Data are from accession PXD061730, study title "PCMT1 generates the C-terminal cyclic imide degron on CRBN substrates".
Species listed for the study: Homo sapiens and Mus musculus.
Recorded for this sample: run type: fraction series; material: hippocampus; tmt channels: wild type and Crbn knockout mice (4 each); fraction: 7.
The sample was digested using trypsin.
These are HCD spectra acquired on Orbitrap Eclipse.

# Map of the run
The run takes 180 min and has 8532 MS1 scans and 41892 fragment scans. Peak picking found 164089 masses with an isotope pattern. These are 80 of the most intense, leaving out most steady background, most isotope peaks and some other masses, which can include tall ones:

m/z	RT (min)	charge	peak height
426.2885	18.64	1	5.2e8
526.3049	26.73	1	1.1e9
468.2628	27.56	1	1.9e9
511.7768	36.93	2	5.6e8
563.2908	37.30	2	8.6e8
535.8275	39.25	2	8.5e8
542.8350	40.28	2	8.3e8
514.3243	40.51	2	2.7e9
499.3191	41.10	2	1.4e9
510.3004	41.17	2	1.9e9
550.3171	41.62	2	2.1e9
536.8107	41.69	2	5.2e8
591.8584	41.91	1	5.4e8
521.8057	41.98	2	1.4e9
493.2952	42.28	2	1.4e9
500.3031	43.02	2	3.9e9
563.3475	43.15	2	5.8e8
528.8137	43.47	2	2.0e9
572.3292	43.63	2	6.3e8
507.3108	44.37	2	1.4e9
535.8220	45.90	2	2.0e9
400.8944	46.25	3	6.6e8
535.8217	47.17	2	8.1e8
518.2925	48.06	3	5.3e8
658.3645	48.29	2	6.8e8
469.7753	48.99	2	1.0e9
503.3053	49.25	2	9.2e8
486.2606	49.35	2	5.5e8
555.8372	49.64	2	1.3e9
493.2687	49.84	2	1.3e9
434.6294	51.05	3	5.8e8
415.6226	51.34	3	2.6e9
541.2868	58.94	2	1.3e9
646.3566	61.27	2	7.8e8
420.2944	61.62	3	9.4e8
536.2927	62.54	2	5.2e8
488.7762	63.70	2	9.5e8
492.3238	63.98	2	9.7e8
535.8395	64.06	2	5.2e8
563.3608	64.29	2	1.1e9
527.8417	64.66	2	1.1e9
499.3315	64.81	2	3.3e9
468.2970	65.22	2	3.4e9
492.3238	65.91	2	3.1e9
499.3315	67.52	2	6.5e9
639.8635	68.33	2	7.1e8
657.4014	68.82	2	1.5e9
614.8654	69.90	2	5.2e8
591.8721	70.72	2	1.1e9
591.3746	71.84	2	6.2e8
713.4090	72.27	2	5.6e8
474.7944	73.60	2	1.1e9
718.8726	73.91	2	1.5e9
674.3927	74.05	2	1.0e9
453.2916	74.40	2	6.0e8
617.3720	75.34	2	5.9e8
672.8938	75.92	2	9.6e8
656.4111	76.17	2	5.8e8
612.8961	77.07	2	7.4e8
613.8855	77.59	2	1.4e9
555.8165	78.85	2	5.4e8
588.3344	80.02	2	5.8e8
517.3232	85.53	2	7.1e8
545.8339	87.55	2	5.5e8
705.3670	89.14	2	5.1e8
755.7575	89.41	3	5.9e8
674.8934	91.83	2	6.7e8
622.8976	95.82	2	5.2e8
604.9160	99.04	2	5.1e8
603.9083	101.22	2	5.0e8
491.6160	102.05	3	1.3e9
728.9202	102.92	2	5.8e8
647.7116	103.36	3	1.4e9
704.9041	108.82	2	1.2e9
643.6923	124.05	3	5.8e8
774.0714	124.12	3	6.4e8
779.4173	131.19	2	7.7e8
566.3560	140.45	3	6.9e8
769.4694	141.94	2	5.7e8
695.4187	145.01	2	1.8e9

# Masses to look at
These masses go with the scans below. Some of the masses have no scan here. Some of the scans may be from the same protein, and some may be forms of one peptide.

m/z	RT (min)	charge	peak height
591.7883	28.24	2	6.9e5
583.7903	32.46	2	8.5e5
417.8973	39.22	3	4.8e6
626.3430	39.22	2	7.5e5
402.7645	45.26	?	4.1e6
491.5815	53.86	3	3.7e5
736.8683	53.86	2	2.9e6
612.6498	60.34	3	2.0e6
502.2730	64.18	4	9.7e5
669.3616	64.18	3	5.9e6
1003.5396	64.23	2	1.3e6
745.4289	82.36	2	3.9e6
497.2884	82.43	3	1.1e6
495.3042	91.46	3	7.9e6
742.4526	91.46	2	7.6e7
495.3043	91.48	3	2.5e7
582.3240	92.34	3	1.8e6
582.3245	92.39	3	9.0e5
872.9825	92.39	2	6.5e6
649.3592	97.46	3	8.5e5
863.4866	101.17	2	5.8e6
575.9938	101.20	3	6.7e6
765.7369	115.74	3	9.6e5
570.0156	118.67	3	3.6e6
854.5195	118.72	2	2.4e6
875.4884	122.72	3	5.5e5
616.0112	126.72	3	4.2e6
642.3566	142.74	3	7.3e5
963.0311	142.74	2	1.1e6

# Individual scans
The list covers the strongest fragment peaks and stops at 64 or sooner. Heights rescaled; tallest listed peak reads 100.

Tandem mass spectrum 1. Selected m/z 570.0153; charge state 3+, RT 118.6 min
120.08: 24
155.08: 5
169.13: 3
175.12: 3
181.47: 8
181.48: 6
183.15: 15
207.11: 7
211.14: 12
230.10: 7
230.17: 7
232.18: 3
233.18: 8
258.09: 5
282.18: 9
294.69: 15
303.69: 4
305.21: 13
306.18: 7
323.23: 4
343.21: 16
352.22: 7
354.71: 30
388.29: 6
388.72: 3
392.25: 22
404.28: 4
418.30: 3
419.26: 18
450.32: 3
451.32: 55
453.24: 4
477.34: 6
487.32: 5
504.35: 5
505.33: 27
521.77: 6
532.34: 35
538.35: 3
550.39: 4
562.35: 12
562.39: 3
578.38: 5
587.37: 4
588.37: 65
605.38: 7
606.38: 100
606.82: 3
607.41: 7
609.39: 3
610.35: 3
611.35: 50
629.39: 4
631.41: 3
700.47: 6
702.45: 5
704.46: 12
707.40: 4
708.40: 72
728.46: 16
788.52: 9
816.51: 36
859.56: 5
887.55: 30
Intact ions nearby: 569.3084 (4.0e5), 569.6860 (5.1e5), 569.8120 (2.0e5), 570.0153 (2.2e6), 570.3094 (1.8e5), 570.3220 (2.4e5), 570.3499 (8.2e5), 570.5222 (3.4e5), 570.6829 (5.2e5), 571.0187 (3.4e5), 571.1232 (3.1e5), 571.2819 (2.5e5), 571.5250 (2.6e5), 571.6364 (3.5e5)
Peak assignments: b3 606.38, y3 708.40, b3-H2O 588.37, y1 451.32, y2 611.35, b5 816.51, b6 887.55, y3++ 354.71, b2 505.33, b1 392.25, int. PL-CO 183.15, tag ion 305.21, int. PL 211.14, a5 788.52, int. PLA 282.18, int. PC[Carbamidomethyl]-CO 230.10, y2++ 306.18, a2 477.34, a6 859.56, a3 578.38, b2-H2O 487.32, int. PC[Carbamidomethyl] 258.09
Putative peptide: [TMTpro]-SITPLALPC[Carbamidomethyl]K[TMTpro]
How sure: 99%
Competing matches: -
Source protein: Tensin-3 (Tns3, Q5SSZ5)

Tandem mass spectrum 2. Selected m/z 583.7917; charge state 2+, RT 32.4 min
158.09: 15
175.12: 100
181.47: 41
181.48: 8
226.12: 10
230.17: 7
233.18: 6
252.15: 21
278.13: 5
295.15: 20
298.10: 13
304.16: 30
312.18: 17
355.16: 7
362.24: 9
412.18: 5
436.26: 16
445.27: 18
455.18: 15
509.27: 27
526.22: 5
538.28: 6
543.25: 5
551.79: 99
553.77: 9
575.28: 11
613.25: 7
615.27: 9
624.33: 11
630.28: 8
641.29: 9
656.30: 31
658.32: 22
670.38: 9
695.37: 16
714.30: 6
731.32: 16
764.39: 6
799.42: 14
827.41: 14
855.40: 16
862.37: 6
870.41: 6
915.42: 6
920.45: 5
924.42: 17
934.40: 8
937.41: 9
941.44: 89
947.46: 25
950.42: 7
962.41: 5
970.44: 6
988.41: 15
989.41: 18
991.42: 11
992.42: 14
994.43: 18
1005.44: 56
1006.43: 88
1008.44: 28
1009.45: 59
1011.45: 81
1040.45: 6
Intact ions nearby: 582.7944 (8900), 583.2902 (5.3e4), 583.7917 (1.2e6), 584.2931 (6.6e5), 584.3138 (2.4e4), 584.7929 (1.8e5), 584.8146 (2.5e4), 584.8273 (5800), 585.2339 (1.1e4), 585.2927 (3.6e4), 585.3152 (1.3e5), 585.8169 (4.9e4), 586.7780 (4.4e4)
Peak assignments: y1 175.12, y2-NH3 295.15, y2 312.18, b4 695.37, b1 436.26, y6 731.32, b5 855.40, y3-NH3 455.18, y1-NH3 158.09, a5 827.41, b3 624.33, precursor-NH3++ 575.28, y5 630.28, y5-NH3 613.25, y6-NH3 714.30, y4 543.25, y4-NH3 526.22
Putative peptide: [TMTpro]-MTSAC[Carbamidomethyl]HR
How sure: 99%
Competing matches: -
Source protein: Mitochondrial import inner membrane translocase subunit Tim10 (Timm10, P62073)

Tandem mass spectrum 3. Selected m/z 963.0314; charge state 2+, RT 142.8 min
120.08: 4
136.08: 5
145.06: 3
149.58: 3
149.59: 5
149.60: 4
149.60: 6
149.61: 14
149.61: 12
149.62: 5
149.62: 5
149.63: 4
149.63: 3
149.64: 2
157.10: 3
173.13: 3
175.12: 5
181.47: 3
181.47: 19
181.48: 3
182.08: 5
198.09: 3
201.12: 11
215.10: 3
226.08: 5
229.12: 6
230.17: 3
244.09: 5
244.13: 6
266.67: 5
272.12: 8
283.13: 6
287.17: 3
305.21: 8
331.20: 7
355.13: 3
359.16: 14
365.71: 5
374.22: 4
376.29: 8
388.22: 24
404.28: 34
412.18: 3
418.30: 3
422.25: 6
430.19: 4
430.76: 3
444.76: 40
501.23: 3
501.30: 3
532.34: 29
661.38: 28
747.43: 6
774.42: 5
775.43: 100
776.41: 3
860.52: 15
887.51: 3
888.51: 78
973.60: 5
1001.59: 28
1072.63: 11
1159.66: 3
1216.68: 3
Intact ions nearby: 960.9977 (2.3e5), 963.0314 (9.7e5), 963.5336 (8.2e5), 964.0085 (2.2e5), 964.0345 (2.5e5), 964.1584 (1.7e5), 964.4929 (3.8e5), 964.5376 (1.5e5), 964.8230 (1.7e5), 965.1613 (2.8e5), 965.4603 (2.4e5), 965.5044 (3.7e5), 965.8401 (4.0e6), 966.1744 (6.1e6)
Peak assignments: b4 775.43, b5 888.51, b1 404.28, b2 532.34, b6 1001.59, b3 661.38, a5 860.52, int. SGVD 359.16, b7 1072.63, int. VT 201.12, int. GVD 272.12, a1 376.29, tag ion 305.21, y2 283.13, int. DL 229.12, a4 747.43, int. SGV 244.13, Y immonium 136.08, int. EN 244.09, y1 182.08, a6 973.60, int. EN-H2O 226.08, int. VD 215.10, int. GV 157.10, int. SG 145.06, b8 1159.66, int. VT-CO 173.13, b9 1216.68
Putative peptide: [TMTpro]-VQENLLASGVDLVTY
How sure: 99%
Competing matches: -
Source protein: V-type proton ATPase subunit C 1 (Atp6v1c1, Q9Z1G3)

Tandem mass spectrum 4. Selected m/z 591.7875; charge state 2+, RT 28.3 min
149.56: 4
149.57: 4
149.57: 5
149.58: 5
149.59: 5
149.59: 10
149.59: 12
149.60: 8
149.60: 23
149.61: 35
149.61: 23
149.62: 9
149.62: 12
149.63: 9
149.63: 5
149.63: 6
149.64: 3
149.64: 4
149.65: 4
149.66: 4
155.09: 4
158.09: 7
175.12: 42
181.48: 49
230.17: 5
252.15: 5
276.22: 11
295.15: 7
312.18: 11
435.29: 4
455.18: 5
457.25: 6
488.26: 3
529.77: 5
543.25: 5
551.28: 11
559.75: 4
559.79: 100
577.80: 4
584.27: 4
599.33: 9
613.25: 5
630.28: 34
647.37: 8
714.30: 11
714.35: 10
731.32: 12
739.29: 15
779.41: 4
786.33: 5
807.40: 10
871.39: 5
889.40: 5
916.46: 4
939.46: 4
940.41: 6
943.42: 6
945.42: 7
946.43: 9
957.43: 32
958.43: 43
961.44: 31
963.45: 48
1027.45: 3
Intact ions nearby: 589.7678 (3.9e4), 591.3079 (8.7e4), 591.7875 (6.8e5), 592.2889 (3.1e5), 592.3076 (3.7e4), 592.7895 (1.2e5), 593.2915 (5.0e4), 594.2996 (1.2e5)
Relative to scan 2, the neutral mass is about 15.99 Da heavier. Recurring here: scan 2's y1, y2, y4, y5 and y6. Shifted by that mass: that scan's b5 to 871.39.
Peak assignments: precursor-CH4SO++ 559.79, y1 175.12, y5 630.28, y6 731.32, y2 312.18, y6-NH3 714.30, b5-CH4SO 807.40, b4-CH4SO 647.37, y1-NH3 158.09, y2-NH3 295.15, y3-NH3 455.18, b5 871.39, y5-NH3 613.25, y4 543.25
Putative peptide: [TMTpro]-M[Oxidation]TSAC[Carbamidomethyl]HR
How sure: 99%
Competing matches: -
Source protein: Mitochondrial import inner membrane translocase subunit Tim10 (Timm10, P62073)

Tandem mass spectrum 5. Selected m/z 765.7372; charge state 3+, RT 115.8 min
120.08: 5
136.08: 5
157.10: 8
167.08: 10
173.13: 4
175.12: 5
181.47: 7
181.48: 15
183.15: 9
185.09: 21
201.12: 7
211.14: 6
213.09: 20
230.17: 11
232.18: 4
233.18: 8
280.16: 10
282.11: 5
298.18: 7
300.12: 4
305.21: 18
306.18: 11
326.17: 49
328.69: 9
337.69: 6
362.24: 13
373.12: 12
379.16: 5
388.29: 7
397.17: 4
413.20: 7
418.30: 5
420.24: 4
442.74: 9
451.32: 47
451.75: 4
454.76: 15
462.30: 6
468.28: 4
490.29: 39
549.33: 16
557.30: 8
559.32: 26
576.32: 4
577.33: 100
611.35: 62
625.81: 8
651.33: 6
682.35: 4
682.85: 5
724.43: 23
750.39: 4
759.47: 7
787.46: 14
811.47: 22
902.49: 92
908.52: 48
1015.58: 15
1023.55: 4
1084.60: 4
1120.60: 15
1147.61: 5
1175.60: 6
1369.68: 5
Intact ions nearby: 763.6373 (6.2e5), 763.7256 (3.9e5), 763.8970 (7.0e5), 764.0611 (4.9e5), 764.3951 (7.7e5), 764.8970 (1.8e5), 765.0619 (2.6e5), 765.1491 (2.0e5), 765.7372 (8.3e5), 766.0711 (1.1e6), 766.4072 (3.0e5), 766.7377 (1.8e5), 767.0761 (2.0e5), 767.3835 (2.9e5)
Peak assignments: b3 577.33, b6 902.49, y2 611.35, int. PLD 326.17, y5 908.52, y1 451.32, b2 490.29, b3-H2O 559.32, y3 724.43, y4 811.47, int. SP 185.09, int. PD 213.09, tag ion 305.21, a3 549.33, b7 1015.58, y5++ 454.76, y7 1120.60, b5 787.46, b1 362.24, int. C[Carbamidomethyl]PD 373.12, y2++ 306.18, int. SP-H2O 167.08, int. SPL-H2O 280.16, int. PL-CO 183.15, int. SP-CO 157.10, a5 759.47, int. SPLD 413.20, int. SL 201.12, int. SPL 298.18, b8 1175.60, a2 462.30, int. PL 211.14, b10-H2O 1369.68, a8 1147.61, int. DPS-H2O 282.11, y6 1023.55, int. SL-CO 173.13, int. PDPS 397.17, int. DPS 300.12
Putative peptide: [TMTpro]-GQSPLDLC[Carbamidomethyl]PDPSLC[Carbamidomethyl]K[TMTpro]
How sure: 99%
Competing matches: -
Source protein: E3 ubiquitin-protein ligase MIB1 (Mib1, Q80SY4)

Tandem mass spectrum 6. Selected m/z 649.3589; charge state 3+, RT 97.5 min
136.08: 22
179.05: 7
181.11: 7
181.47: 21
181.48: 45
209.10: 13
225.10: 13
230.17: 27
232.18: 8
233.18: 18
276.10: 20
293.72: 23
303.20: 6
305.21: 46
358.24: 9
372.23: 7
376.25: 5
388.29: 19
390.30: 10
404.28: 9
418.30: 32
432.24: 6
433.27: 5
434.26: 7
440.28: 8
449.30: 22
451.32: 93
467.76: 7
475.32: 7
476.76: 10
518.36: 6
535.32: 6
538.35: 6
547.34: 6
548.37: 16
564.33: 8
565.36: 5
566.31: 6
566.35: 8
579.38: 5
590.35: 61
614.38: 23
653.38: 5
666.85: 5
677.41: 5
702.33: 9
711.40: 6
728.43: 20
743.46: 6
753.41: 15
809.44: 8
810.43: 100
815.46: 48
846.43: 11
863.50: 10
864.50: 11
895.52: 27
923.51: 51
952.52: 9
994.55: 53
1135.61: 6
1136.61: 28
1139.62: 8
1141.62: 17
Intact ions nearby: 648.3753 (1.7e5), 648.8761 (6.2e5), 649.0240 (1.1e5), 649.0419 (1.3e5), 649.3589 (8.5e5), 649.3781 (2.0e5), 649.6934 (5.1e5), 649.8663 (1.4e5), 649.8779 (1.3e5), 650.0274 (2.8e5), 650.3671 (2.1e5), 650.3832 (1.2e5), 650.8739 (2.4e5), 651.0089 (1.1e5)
Peak assignments: b5 810.43, y1 451.32, b3 590.35, b7 994.55, b6 923.51, y4 815.46, tag ion 305.21, b1 418.30, a6 895.52, y2 614.38, Y immonium 136.08, y3 728.43, b4 753.41, int. HS 225.10, int. AH 209.10, a1 390.30, y5++ 476.76, y5 952.52, b2 475.32, y5-H2O++ 467.76, int. AH-CO 181.11, b8++ 566.31, y3-NH3 711.40, b10++ 666.85
Putative peptide: [TMTpro]-IGDYGLAHSNYK[TMTpro]
How sure: 99%
Competing matches: -
Source protein: non-specific serine/threonine protein kinase (Lmtk3, A0A3B2WCD2)

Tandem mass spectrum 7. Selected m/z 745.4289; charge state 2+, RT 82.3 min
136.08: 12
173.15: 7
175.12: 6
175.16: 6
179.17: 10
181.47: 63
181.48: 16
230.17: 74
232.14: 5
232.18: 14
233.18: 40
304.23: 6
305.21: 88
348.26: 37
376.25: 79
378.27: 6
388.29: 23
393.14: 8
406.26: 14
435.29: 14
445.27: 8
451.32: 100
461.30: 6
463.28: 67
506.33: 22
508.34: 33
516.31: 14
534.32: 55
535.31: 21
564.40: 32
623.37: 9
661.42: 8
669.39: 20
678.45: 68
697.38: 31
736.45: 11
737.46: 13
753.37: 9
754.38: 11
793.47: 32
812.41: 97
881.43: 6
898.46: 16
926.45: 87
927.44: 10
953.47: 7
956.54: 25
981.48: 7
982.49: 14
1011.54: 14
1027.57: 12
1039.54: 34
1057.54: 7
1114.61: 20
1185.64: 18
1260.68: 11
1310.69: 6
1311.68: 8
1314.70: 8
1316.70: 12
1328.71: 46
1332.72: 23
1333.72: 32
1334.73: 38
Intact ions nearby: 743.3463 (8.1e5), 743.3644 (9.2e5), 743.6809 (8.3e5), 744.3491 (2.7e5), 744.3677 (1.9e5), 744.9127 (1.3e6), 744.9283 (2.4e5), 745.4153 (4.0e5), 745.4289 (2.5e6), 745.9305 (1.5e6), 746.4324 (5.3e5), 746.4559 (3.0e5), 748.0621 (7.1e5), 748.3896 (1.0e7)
Peak assignments: y1 451.32, b5 812.41, tag ion 305.21, b6 926.45, b1 376.25, y3 678.45, b2 463.28, b3 534.32, a1 348.26, b7 1039.54, y4 793.47, y2 564.40, b4 697.38, y5 956.54, a3 506.33, a4 669.39, y7 1114.61, a6 898.46, a7 1011.54, b3-H2O 516.31, a2 435.29, Y immonium 136.08, y6 1027.57, y3-NH3 661.42, int. YN[Deamidated]N 393.14, b2-H2O 445.27
Putative peptide: [TMTpro]-ASAYN[Deamidated]NLK[TMTpro]
How sure: 99%
Competing matches: -
Source protein: V-type proton ATPase subunit C 1 (Atp6v1c1, Q9Z1G3)

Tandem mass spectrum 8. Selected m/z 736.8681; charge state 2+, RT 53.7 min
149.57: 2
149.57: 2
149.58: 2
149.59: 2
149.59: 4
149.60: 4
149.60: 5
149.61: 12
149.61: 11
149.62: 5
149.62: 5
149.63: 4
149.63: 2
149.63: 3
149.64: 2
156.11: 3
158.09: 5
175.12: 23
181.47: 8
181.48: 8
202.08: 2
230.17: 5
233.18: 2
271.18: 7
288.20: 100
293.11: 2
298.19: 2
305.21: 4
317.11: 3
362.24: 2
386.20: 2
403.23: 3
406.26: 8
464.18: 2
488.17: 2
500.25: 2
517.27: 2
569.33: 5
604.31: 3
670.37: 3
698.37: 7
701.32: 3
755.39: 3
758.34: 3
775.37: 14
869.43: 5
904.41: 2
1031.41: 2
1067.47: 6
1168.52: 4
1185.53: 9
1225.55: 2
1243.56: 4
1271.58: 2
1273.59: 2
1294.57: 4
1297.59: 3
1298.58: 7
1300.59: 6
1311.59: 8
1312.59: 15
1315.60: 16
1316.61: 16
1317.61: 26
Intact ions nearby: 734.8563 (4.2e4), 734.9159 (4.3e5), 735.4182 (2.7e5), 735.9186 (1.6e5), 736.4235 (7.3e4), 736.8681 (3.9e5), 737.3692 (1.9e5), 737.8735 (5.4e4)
Peak assignments: y2 288.20, y1 175.12, y7 775.37, b8 1185.53, b1 406.26, y2-NH3 271.18, b3 698.37, y9 1067.47, y1-NH3 158.09, b5 869.43, b2 569.33, b8-NH3 1168.52, tag ion 305.21, b4 755.39, y5 604.31, y7-NH3 758.34, y6-NH3 701.32, a3 670.37, y3 403.23, int. SND 317.11, y8 904.41, int. YE 293.11, y4 517.27, int. YEGN 464.18, y4-NH3 500.25, int. NS 202.08, y3-NH3 386.20
Putative peptide: [TMTpro]-TYEGNSNDIR
How sure: 99%
Competing matches: -
Source protein: Drebrin-like protein (Dbnl, Q62418)

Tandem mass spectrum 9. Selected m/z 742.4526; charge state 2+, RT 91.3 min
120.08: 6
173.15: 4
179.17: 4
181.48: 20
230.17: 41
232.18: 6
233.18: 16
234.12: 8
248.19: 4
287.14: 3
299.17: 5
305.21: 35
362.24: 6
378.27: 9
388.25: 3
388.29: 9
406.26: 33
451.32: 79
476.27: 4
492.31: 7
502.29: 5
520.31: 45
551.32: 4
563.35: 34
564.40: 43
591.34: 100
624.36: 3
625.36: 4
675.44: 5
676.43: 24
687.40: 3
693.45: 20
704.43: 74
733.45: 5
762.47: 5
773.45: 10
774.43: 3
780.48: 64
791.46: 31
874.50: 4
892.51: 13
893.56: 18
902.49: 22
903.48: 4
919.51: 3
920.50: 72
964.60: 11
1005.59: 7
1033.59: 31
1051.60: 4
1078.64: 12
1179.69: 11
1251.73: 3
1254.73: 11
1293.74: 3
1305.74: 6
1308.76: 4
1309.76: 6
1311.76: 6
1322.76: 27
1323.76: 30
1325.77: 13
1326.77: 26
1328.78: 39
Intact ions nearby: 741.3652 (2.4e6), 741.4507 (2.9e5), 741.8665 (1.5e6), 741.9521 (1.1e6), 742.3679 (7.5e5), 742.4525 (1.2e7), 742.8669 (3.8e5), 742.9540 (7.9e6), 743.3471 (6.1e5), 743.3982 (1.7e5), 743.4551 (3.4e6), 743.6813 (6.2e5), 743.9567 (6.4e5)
Peak assignments: b3 591.34, y1 451.32, b4 704.43, b6 920.50, y4 780.48, b2 520.31, y2 564.40, tag ion 305.21, a3 563.35, b1 406.26, b5 791.46, b7 1033.59, a4 676.43, b6-H2O 902.49, y3 693.45, y5 893.56, a6 892.51, y7 1078.64, y6 964.60, b5-H2O 773.45, a1 378.27, a2 492.31, a7 1005.59, y4-H2O 762.47, int. NAI 299.17, precursor-H2O++ 733.45, y3-H2O 675.44, b2-H2O 502.29, b6-NH3 903.48, b5-NH3 774.43, b4-NH3 687.40
Putative peptide: [TMTpro]-TNAISEIK[TMTpro]
How sure: 99%
Competing matches: -
Source protein: Drebrin-like protein (Dbnl, Q62418)

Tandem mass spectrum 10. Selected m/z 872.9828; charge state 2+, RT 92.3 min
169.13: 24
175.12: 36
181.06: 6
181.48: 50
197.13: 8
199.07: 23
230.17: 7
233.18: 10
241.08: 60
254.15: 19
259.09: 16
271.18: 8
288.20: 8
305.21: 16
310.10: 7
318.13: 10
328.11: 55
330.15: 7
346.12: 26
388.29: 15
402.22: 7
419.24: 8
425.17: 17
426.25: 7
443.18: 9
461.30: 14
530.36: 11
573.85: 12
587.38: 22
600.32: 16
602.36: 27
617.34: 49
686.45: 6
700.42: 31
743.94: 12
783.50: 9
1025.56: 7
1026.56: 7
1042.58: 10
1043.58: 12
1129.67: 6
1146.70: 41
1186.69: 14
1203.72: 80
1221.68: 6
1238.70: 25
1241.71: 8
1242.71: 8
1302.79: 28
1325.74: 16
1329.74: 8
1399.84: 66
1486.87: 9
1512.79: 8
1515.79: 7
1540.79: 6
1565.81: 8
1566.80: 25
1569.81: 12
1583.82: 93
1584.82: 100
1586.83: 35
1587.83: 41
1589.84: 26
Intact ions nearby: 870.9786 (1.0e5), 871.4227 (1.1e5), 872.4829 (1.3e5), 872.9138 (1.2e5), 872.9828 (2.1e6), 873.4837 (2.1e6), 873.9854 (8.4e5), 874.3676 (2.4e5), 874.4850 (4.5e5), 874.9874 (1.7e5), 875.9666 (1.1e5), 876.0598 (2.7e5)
Peak assignments: y8 1203.72, y10 1399.84, b2-H2O 241.08, b3-H2O 328.11, y5 617.34, y7 1146.70, y1 175.12, y10++ 700.42, y9 1302.79, y8++ 602.36, b3 346.12, int. PV-CO 169.13, int. GPK[TMTpro] 587.38, int. PVG 254.15, b4-H2O 425.17, b2 259.09, tag ion 305.21, y5-NH3 600.32, y8-NH3 1186.69, y11++ 743.94, y7++ 573.85, int. PK[TMTpro] 530.36, a3 318.13, int. PVGPK[TMTpro] 783.50, b4 443.18, y11 1486.87, y2-NH3 271.18, y3 419.24, int. PV 197.13, y2 288.20, int. PTM 330.15, y3-NH3 402.22, y7-NH3 1129.67, int. VGPK[TMTpro] 686.45
Putative peptide: [Acetyl]-SESPVGPK[TMTpro]PTMLR
How sure: 99%
Competing matches: -
Source protein: Tensin-3 (Tns3, Q5SSZ5)

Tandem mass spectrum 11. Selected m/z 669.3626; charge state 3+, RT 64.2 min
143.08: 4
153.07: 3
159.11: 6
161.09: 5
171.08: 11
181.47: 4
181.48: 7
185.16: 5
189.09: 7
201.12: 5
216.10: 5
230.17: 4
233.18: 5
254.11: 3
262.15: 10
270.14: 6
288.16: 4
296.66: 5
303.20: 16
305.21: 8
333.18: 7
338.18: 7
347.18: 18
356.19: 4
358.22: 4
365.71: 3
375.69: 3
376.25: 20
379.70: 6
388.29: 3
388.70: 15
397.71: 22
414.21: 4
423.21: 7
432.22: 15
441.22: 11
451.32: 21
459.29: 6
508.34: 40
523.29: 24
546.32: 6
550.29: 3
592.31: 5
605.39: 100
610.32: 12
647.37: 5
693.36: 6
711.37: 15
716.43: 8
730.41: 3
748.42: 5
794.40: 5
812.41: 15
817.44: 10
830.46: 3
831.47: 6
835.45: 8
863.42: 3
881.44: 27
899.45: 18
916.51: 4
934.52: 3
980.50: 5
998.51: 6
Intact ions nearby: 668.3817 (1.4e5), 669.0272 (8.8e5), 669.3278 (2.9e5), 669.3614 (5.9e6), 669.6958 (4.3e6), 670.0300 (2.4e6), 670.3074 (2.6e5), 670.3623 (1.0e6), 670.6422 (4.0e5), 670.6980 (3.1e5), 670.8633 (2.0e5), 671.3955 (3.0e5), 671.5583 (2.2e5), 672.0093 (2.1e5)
Peak assignments: y3 605.39, y2 508.34, b6-H2O 881.44, b2 523.29, y1 451.32, b1 376.25, b6 899.45, y3++ 303.20, b4 711.37, b5 812.41, b3 610.32, int. ST-H2O 171.08, tag ion 305.21, b6-CH4SO 835.45, y4-NH3 716.43, int. ST 189.09, b7 998.51, b4-H2O 693.36, b3-CH4SO 546.32, int. TSV-H2O 270.14, b2-CH4SO 459.29, b5-CH4SO 748.42, int. ST-CO 161.09, b4-CH4SO 647.37, b5-H2O 794.40, b7-H2O 980.50, b3-H2O 592.31, int. VT 201.12, int. SQ 216.10, int. TSV 288.16, b7-CH4SO 934.52
Putative peptide: [TMTpro]-AM[Oxidation]STTSVTSSQPGK[TMTpro]
How sure: 99%
Competing matches: -
Source protein: Drebrin-like protein (Dbnl, Q62418)

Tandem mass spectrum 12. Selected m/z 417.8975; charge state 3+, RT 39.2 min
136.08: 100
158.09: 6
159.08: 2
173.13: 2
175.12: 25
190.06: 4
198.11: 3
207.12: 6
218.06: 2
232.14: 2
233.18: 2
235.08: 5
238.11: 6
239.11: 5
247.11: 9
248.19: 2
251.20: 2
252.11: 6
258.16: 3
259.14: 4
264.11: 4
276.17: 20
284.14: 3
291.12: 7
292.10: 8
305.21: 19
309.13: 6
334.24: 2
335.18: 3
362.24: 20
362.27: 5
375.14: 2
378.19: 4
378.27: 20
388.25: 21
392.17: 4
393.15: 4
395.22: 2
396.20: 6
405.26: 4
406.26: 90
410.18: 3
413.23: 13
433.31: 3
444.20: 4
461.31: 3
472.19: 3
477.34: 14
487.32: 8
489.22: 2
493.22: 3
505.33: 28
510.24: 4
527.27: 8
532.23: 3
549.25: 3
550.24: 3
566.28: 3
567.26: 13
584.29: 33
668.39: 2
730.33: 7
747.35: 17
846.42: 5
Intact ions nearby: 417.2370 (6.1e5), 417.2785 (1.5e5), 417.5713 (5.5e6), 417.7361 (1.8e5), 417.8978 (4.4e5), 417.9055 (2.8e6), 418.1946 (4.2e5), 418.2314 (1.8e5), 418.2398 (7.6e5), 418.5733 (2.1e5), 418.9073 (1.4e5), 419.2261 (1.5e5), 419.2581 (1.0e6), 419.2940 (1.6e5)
Peak assignments: Y immonium 136.08, b1 406.26, y5 584.29, b2 505.33, y1 175.12, y2 276.17, a1 378.27, tag ion 305.21, y6 747.35, a2 477.34, y3 413.23, y5-NH3 567.26, y4 527.27, b2-H2O 487.32, y6-NH3 730.33, int. GNH 309.13, y1-NH3 158.09, y3-NH3 396.20, int. NH 252.11, y3++ 207.12, int. HT 239.11, y7 846.42, y4-NH3 510.24, y2-NH3 259.14, int. GNHT 410.18, y5-NH3++ 284.14, y3-H2O++ 198.11, y2-H2O 258.16, int. YGNH 472.19, y5-H2O 566.28, b3 668.39, y3-H2O 395.22
Putative peptide: [TMTpro]-TVYGNHTR
How sure: 99%
Competing matches: -
Source protein: Acetyl-coenzyme A synthetase, cytoplasmic (Acss2, Q9QXG4)

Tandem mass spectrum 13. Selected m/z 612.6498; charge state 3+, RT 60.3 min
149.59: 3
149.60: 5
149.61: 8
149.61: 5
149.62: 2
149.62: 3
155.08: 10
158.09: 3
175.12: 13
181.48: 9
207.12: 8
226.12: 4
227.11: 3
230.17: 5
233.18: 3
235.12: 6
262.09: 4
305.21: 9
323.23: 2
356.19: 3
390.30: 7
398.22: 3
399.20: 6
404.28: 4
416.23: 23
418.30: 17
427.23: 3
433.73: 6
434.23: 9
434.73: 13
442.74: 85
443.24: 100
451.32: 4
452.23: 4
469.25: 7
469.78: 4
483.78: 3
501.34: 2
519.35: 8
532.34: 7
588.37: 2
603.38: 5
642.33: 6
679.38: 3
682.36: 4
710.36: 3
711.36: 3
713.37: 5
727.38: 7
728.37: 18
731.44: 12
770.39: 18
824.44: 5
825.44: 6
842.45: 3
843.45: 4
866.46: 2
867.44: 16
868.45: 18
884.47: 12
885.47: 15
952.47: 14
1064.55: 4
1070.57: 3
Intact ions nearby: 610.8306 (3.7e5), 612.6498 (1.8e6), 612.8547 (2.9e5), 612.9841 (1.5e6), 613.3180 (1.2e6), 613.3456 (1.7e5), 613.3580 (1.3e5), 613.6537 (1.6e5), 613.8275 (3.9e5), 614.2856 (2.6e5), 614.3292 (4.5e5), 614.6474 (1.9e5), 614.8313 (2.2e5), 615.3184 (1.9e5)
Peak assignments: y9++ 442.74, y4 416.23, y8-NH3 770.39, b1 418.30, y9-NH3 867.44, b6 952.47, y1 175.12, y9 884.47, int. PG 155.08, y9-NH3++ 434.23, tag ion 305.21, b2 519.35, int. PGASR 469.25, a1 390.30, y9-H2O++ 433.73, y6-NH3 642.33, y4-NH3 399.20, y7-NH3 713.37, int. PGA 226.12, int. TC[Carbamidomethyl] 262.09, y1-NH3 158.09, y4-H2O 398.22, b3 679.38, y9-H2O 866.46, b2-H2O 501.34
Putative peptide: [TMTpro]-LTC[Carbamidomethyl]TGDPGASRPGSR
How sure: 90%
Competing matches: -
Source protein: non-specific serine/threonine protein kinase (Lmtk3, A0A3B2WCD2)

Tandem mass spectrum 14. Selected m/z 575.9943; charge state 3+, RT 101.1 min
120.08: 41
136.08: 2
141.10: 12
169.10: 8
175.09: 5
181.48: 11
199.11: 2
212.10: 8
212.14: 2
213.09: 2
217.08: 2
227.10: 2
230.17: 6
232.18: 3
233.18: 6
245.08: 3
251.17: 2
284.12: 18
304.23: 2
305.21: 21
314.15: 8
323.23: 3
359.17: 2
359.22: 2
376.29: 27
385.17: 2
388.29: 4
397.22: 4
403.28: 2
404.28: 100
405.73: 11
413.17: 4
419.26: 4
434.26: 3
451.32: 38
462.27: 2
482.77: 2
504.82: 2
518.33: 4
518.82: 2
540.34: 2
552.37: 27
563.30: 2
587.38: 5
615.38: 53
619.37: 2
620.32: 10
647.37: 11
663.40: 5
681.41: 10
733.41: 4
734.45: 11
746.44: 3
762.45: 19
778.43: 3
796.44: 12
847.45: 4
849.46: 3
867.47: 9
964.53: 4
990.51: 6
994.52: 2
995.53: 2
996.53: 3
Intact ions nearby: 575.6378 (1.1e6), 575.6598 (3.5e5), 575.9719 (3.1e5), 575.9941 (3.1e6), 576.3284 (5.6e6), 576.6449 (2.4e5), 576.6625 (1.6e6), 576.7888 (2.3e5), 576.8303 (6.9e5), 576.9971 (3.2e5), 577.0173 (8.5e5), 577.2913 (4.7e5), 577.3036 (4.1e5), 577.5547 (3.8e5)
Peak assignments: b1 404.28, b3 615.38, F immonium 120.08, y1 451.32, y2 552.37, a1 376.29, tag ion 305.21, b4 762.45, int. PAD 284.12, y4 796.44, int. PA-CO 141.10, a4 734.45, y3 681.41, y5 867.47, int. PN 212.10, int. PA 169.10, a3 587.38, y3-H2O 663.40, y6 964.53, int. PADE 413.17, y4-H2O 778.43, y5-H2O 849.46, int. DE 245.08, int. DE-CO 217.08, int. PNF 359.17, y6++ 482.77
Putative peptide: [TMTpro]-VPNFPADETK[TMTpro]
How sure: 99%
Competing matches: -
Source protein: Glutamine--tRNA ligase (Qars1, Q8BML9)

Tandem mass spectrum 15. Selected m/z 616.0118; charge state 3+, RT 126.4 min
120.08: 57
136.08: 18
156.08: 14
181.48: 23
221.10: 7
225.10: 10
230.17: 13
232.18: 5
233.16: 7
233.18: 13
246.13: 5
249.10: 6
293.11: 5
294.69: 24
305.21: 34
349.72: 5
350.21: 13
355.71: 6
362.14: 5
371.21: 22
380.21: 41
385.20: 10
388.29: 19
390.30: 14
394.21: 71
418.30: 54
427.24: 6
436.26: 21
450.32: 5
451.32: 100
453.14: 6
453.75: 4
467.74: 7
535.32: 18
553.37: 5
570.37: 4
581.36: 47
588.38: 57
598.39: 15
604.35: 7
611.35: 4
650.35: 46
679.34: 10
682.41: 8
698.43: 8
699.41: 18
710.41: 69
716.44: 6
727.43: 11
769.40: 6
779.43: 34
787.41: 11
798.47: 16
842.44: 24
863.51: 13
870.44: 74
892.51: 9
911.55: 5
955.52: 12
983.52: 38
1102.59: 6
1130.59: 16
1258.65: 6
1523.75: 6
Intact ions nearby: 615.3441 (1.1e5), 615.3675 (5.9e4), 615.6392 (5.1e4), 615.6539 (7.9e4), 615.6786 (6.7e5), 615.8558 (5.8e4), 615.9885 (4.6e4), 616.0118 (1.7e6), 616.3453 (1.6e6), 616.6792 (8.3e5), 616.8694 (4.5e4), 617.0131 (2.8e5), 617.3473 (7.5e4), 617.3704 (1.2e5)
Peak assignments: y1 451.32, b4 870.44, b3 710.41, F immonium 120.08, y2 588.38, b1 418.30, b2 581.36, b5 983.52, tag ion 305.21, y2++ 294.69, a4 842.44, Y immonium 136.08, y3-NH3 699.41, b6 1130.59, a1 390.30, y4 863.51, y3-NH3++ 350.21, a5 955.52, y3-H2O 698.43, a3 682.41, b7 1258.65, y3 716.44, a6 1102.59, int. YEC[Carbamidomethyl] 453.14, int. YE 293.11, a2 553.37, y2-H2O 570.37
Putative peptide: [TMTpro]-LYEC[Carbamidomethyl]LFQHK[TMTpro]
How sure: 99%
Competing matches: -
Source protein: Glutamine--tRNA ligase (Qars1, Q8BML9)

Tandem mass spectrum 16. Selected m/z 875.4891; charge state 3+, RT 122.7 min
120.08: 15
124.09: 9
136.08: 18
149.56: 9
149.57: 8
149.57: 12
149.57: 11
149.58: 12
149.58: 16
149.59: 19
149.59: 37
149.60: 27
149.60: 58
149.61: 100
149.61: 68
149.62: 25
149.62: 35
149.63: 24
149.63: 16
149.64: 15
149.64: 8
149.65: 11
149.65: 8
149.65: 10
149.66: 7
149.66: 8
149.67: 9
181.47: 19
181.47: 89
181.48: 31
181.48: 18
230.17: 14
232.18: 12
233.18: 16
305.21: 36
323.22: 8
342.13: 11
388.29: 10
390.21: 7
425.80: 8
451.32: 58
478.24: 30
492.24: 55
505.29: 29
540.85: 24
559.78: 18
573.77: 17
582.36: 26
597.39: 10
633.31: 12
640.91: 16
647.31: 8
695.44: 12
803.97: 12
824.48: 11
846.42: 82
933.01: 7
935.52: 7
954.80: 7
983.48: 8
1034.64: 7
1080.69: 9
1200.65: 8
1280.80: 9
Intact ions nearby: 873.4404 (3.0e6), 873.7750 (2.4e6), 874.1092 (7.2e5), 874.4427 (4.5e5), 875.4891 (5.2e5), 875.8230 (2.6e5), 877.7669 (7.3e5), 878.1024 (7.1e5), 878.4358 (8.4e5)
Peak assignments: y1 451.32, tag ion 305.21, y2 582.36, b4++ 540.85, b6++ 640.91, y3 695.44, y4 824.48, b5++ 597.39, b6 1280.80, b4 1080.69, b2++ 425.80, y5-H2O 935.52
Putative peptide: [TMTpro]-K[TMTpro]LTELSM[Oxidation]QDEELMK[TMTpro] isolated at M+1
How sure: 90%
Competing matches: -
Source protein: Mitochondrial import inner membrane translocase subunit Tim10 (Timm10, P62073)

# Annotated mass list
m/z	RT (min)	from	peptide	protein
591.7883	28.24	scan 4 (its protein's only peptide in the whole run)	[TMTpro]-M[Oxidation]TSAC[Carbamidomethyl]HR	Timm10 (rests on one peptide)
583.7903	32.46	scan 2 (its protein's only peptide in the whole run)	[TMTpro]-MTSAC[Carbamidomethyl]HR	Timm10 (rests on one peptide)
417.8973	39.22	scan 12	[TMTpro]-TVYGNHTR	Acss2
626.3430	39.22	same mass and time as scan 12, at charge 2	[TMTpro]-TVYGNHTR	Acss2
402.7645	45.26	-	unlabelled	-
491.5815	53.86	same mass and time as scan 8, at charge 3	[TMTpro]-TYEGNSNDIR	Dbnl
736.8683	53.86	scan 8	[TMTpro]-TYEGNSNDIR	Dbnl
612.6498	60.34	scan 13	[TMTpro]-LTC[Carbamidomethyl]TGDPGASRPGSR	Lmtk3
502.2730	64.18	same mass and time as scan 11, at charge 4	[TMTpro]-AM[Oxidation]STTSVTSSQPGK[TMTpro]	Dbnl
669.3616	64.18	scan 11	[TMTpro]-AM[Oxidation]STTSVTSSQPGK[TMTpro]	Dbnl
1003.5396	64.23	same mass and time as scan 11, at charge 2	[TMTpro]-AM[Oxidation]STTSVTSSQPGK[TMTpro]	Dbnl
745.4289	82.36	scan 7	[TMTpro]-ASAYN[Deamidated]NLK[TMTpro]	Atp6v1c1
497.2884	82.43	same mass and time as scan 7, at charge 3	[TMTpro]-ASAYN[Deamidated]NLK[TMTpro]	Atp6v1c1
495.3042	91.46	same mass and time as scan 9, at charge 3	[TMTpro]-TNAISEIK[TMTpro]	Dbnl
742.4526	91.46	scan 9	[TMTpro]-TNAISEIK[TMTpro]	Dbnl
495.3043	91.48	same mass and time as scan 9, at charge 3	[TMTpro]-TNAISEIK[TMTpro]	Dbnl
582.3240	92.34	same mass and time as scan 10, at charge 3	[Acetyl]-SESPVGPK[TMTpro]PTMLR	Tns3
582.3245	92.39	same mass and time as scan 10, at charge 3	[Acetyl]-SESPVGPK[TMTpro]PTMLR	Tns3
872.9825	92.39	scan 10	[Acetyl]-SESPVGPK[TMTpro]PTMLR	Tns3
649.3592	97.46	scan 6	[TMTpro]-IGDYGLAHSNYK[TMTpro]	Lmtk3
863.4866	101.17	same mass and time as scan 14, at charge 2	[TMTpro]-VPNFPADETK[TMTpro]	Qars1
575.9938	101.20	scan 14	[TMTpro]-VPNFPADETK[TMTpro]	Qars1
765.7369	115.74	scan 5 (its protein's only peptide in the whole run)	[TMTpro]-GQSPLDLC[Carbamidomethyl]PDPSLC[Carbamidomethyl]K[TMTpro]	Mib1 (rests on one peptide)
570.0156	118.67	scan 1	[TMTpro]-SITPLALPC[Carbamidomethyl]K[TMTpro]	Tns3
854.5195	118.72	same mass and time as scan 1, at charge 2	[TMTpro]-SITPLALPC[Carbamidomethyl]K[TMTpro]	Tns3
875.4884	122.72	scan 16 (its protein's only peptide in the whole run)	[TMTpro]-K[TMTpro]LTELSM[Oxidation]QDEELMK[TMTpro] isolated at M+1	Timm10 (rests on one peptide)
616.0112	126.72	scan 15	[TMTpro]-LYEC[Carbamidomethyl]LFQHK[TMTpro]	Qars1
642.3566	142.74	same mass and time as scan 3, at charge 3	[TMTpro]-VQENLLASGVDLVTY	Atp6v1c1
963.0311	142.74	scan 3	[TMTpro]-VQENLLASGVDLVTY	Atp6v1c1

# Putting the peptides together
- Scans 1 and 10: 2 peptides of Tensin-3 (Tns3, Q5SSZ5). These scans cover residues 892-904 and 1263-1272 of its 1440 residues.
- Scans 2, 4 and 16: 2 peptides of Mitochondrial import inner membrane translocase subunit Tim10 (Timm10, P62073). These scans cover residues 25-31 and 68-81 of its 90 residues.
- Scans 3 and 7: 2 peptides of V-type proton ATPase subunit C 1 (Atp6v1c1, Q9Z1G3). These scans cover residues 87-101 and 140-147 of its 382 residues.
- Scans 6 and 13: 2 peptides of non-specific serine/threonine protein kinase (Lmtk3, A0A3B2WCD2). These scans cover residues 282-293 and 1345-1359 of its 1446 residues.
- Scans 8, 9 and 11: 3 peptides of Drebrin-like protein (Dbnl, Q62418). These scans cover residues 32-41, 165-172 and 275-288 of its 436 residues.
- Scans 14 and 15: 2 peptides of Glutamine--tRNA ligase (Qars1, Q8BML9). These scans cover residues 592-601 and 691-699 of its 775 residues.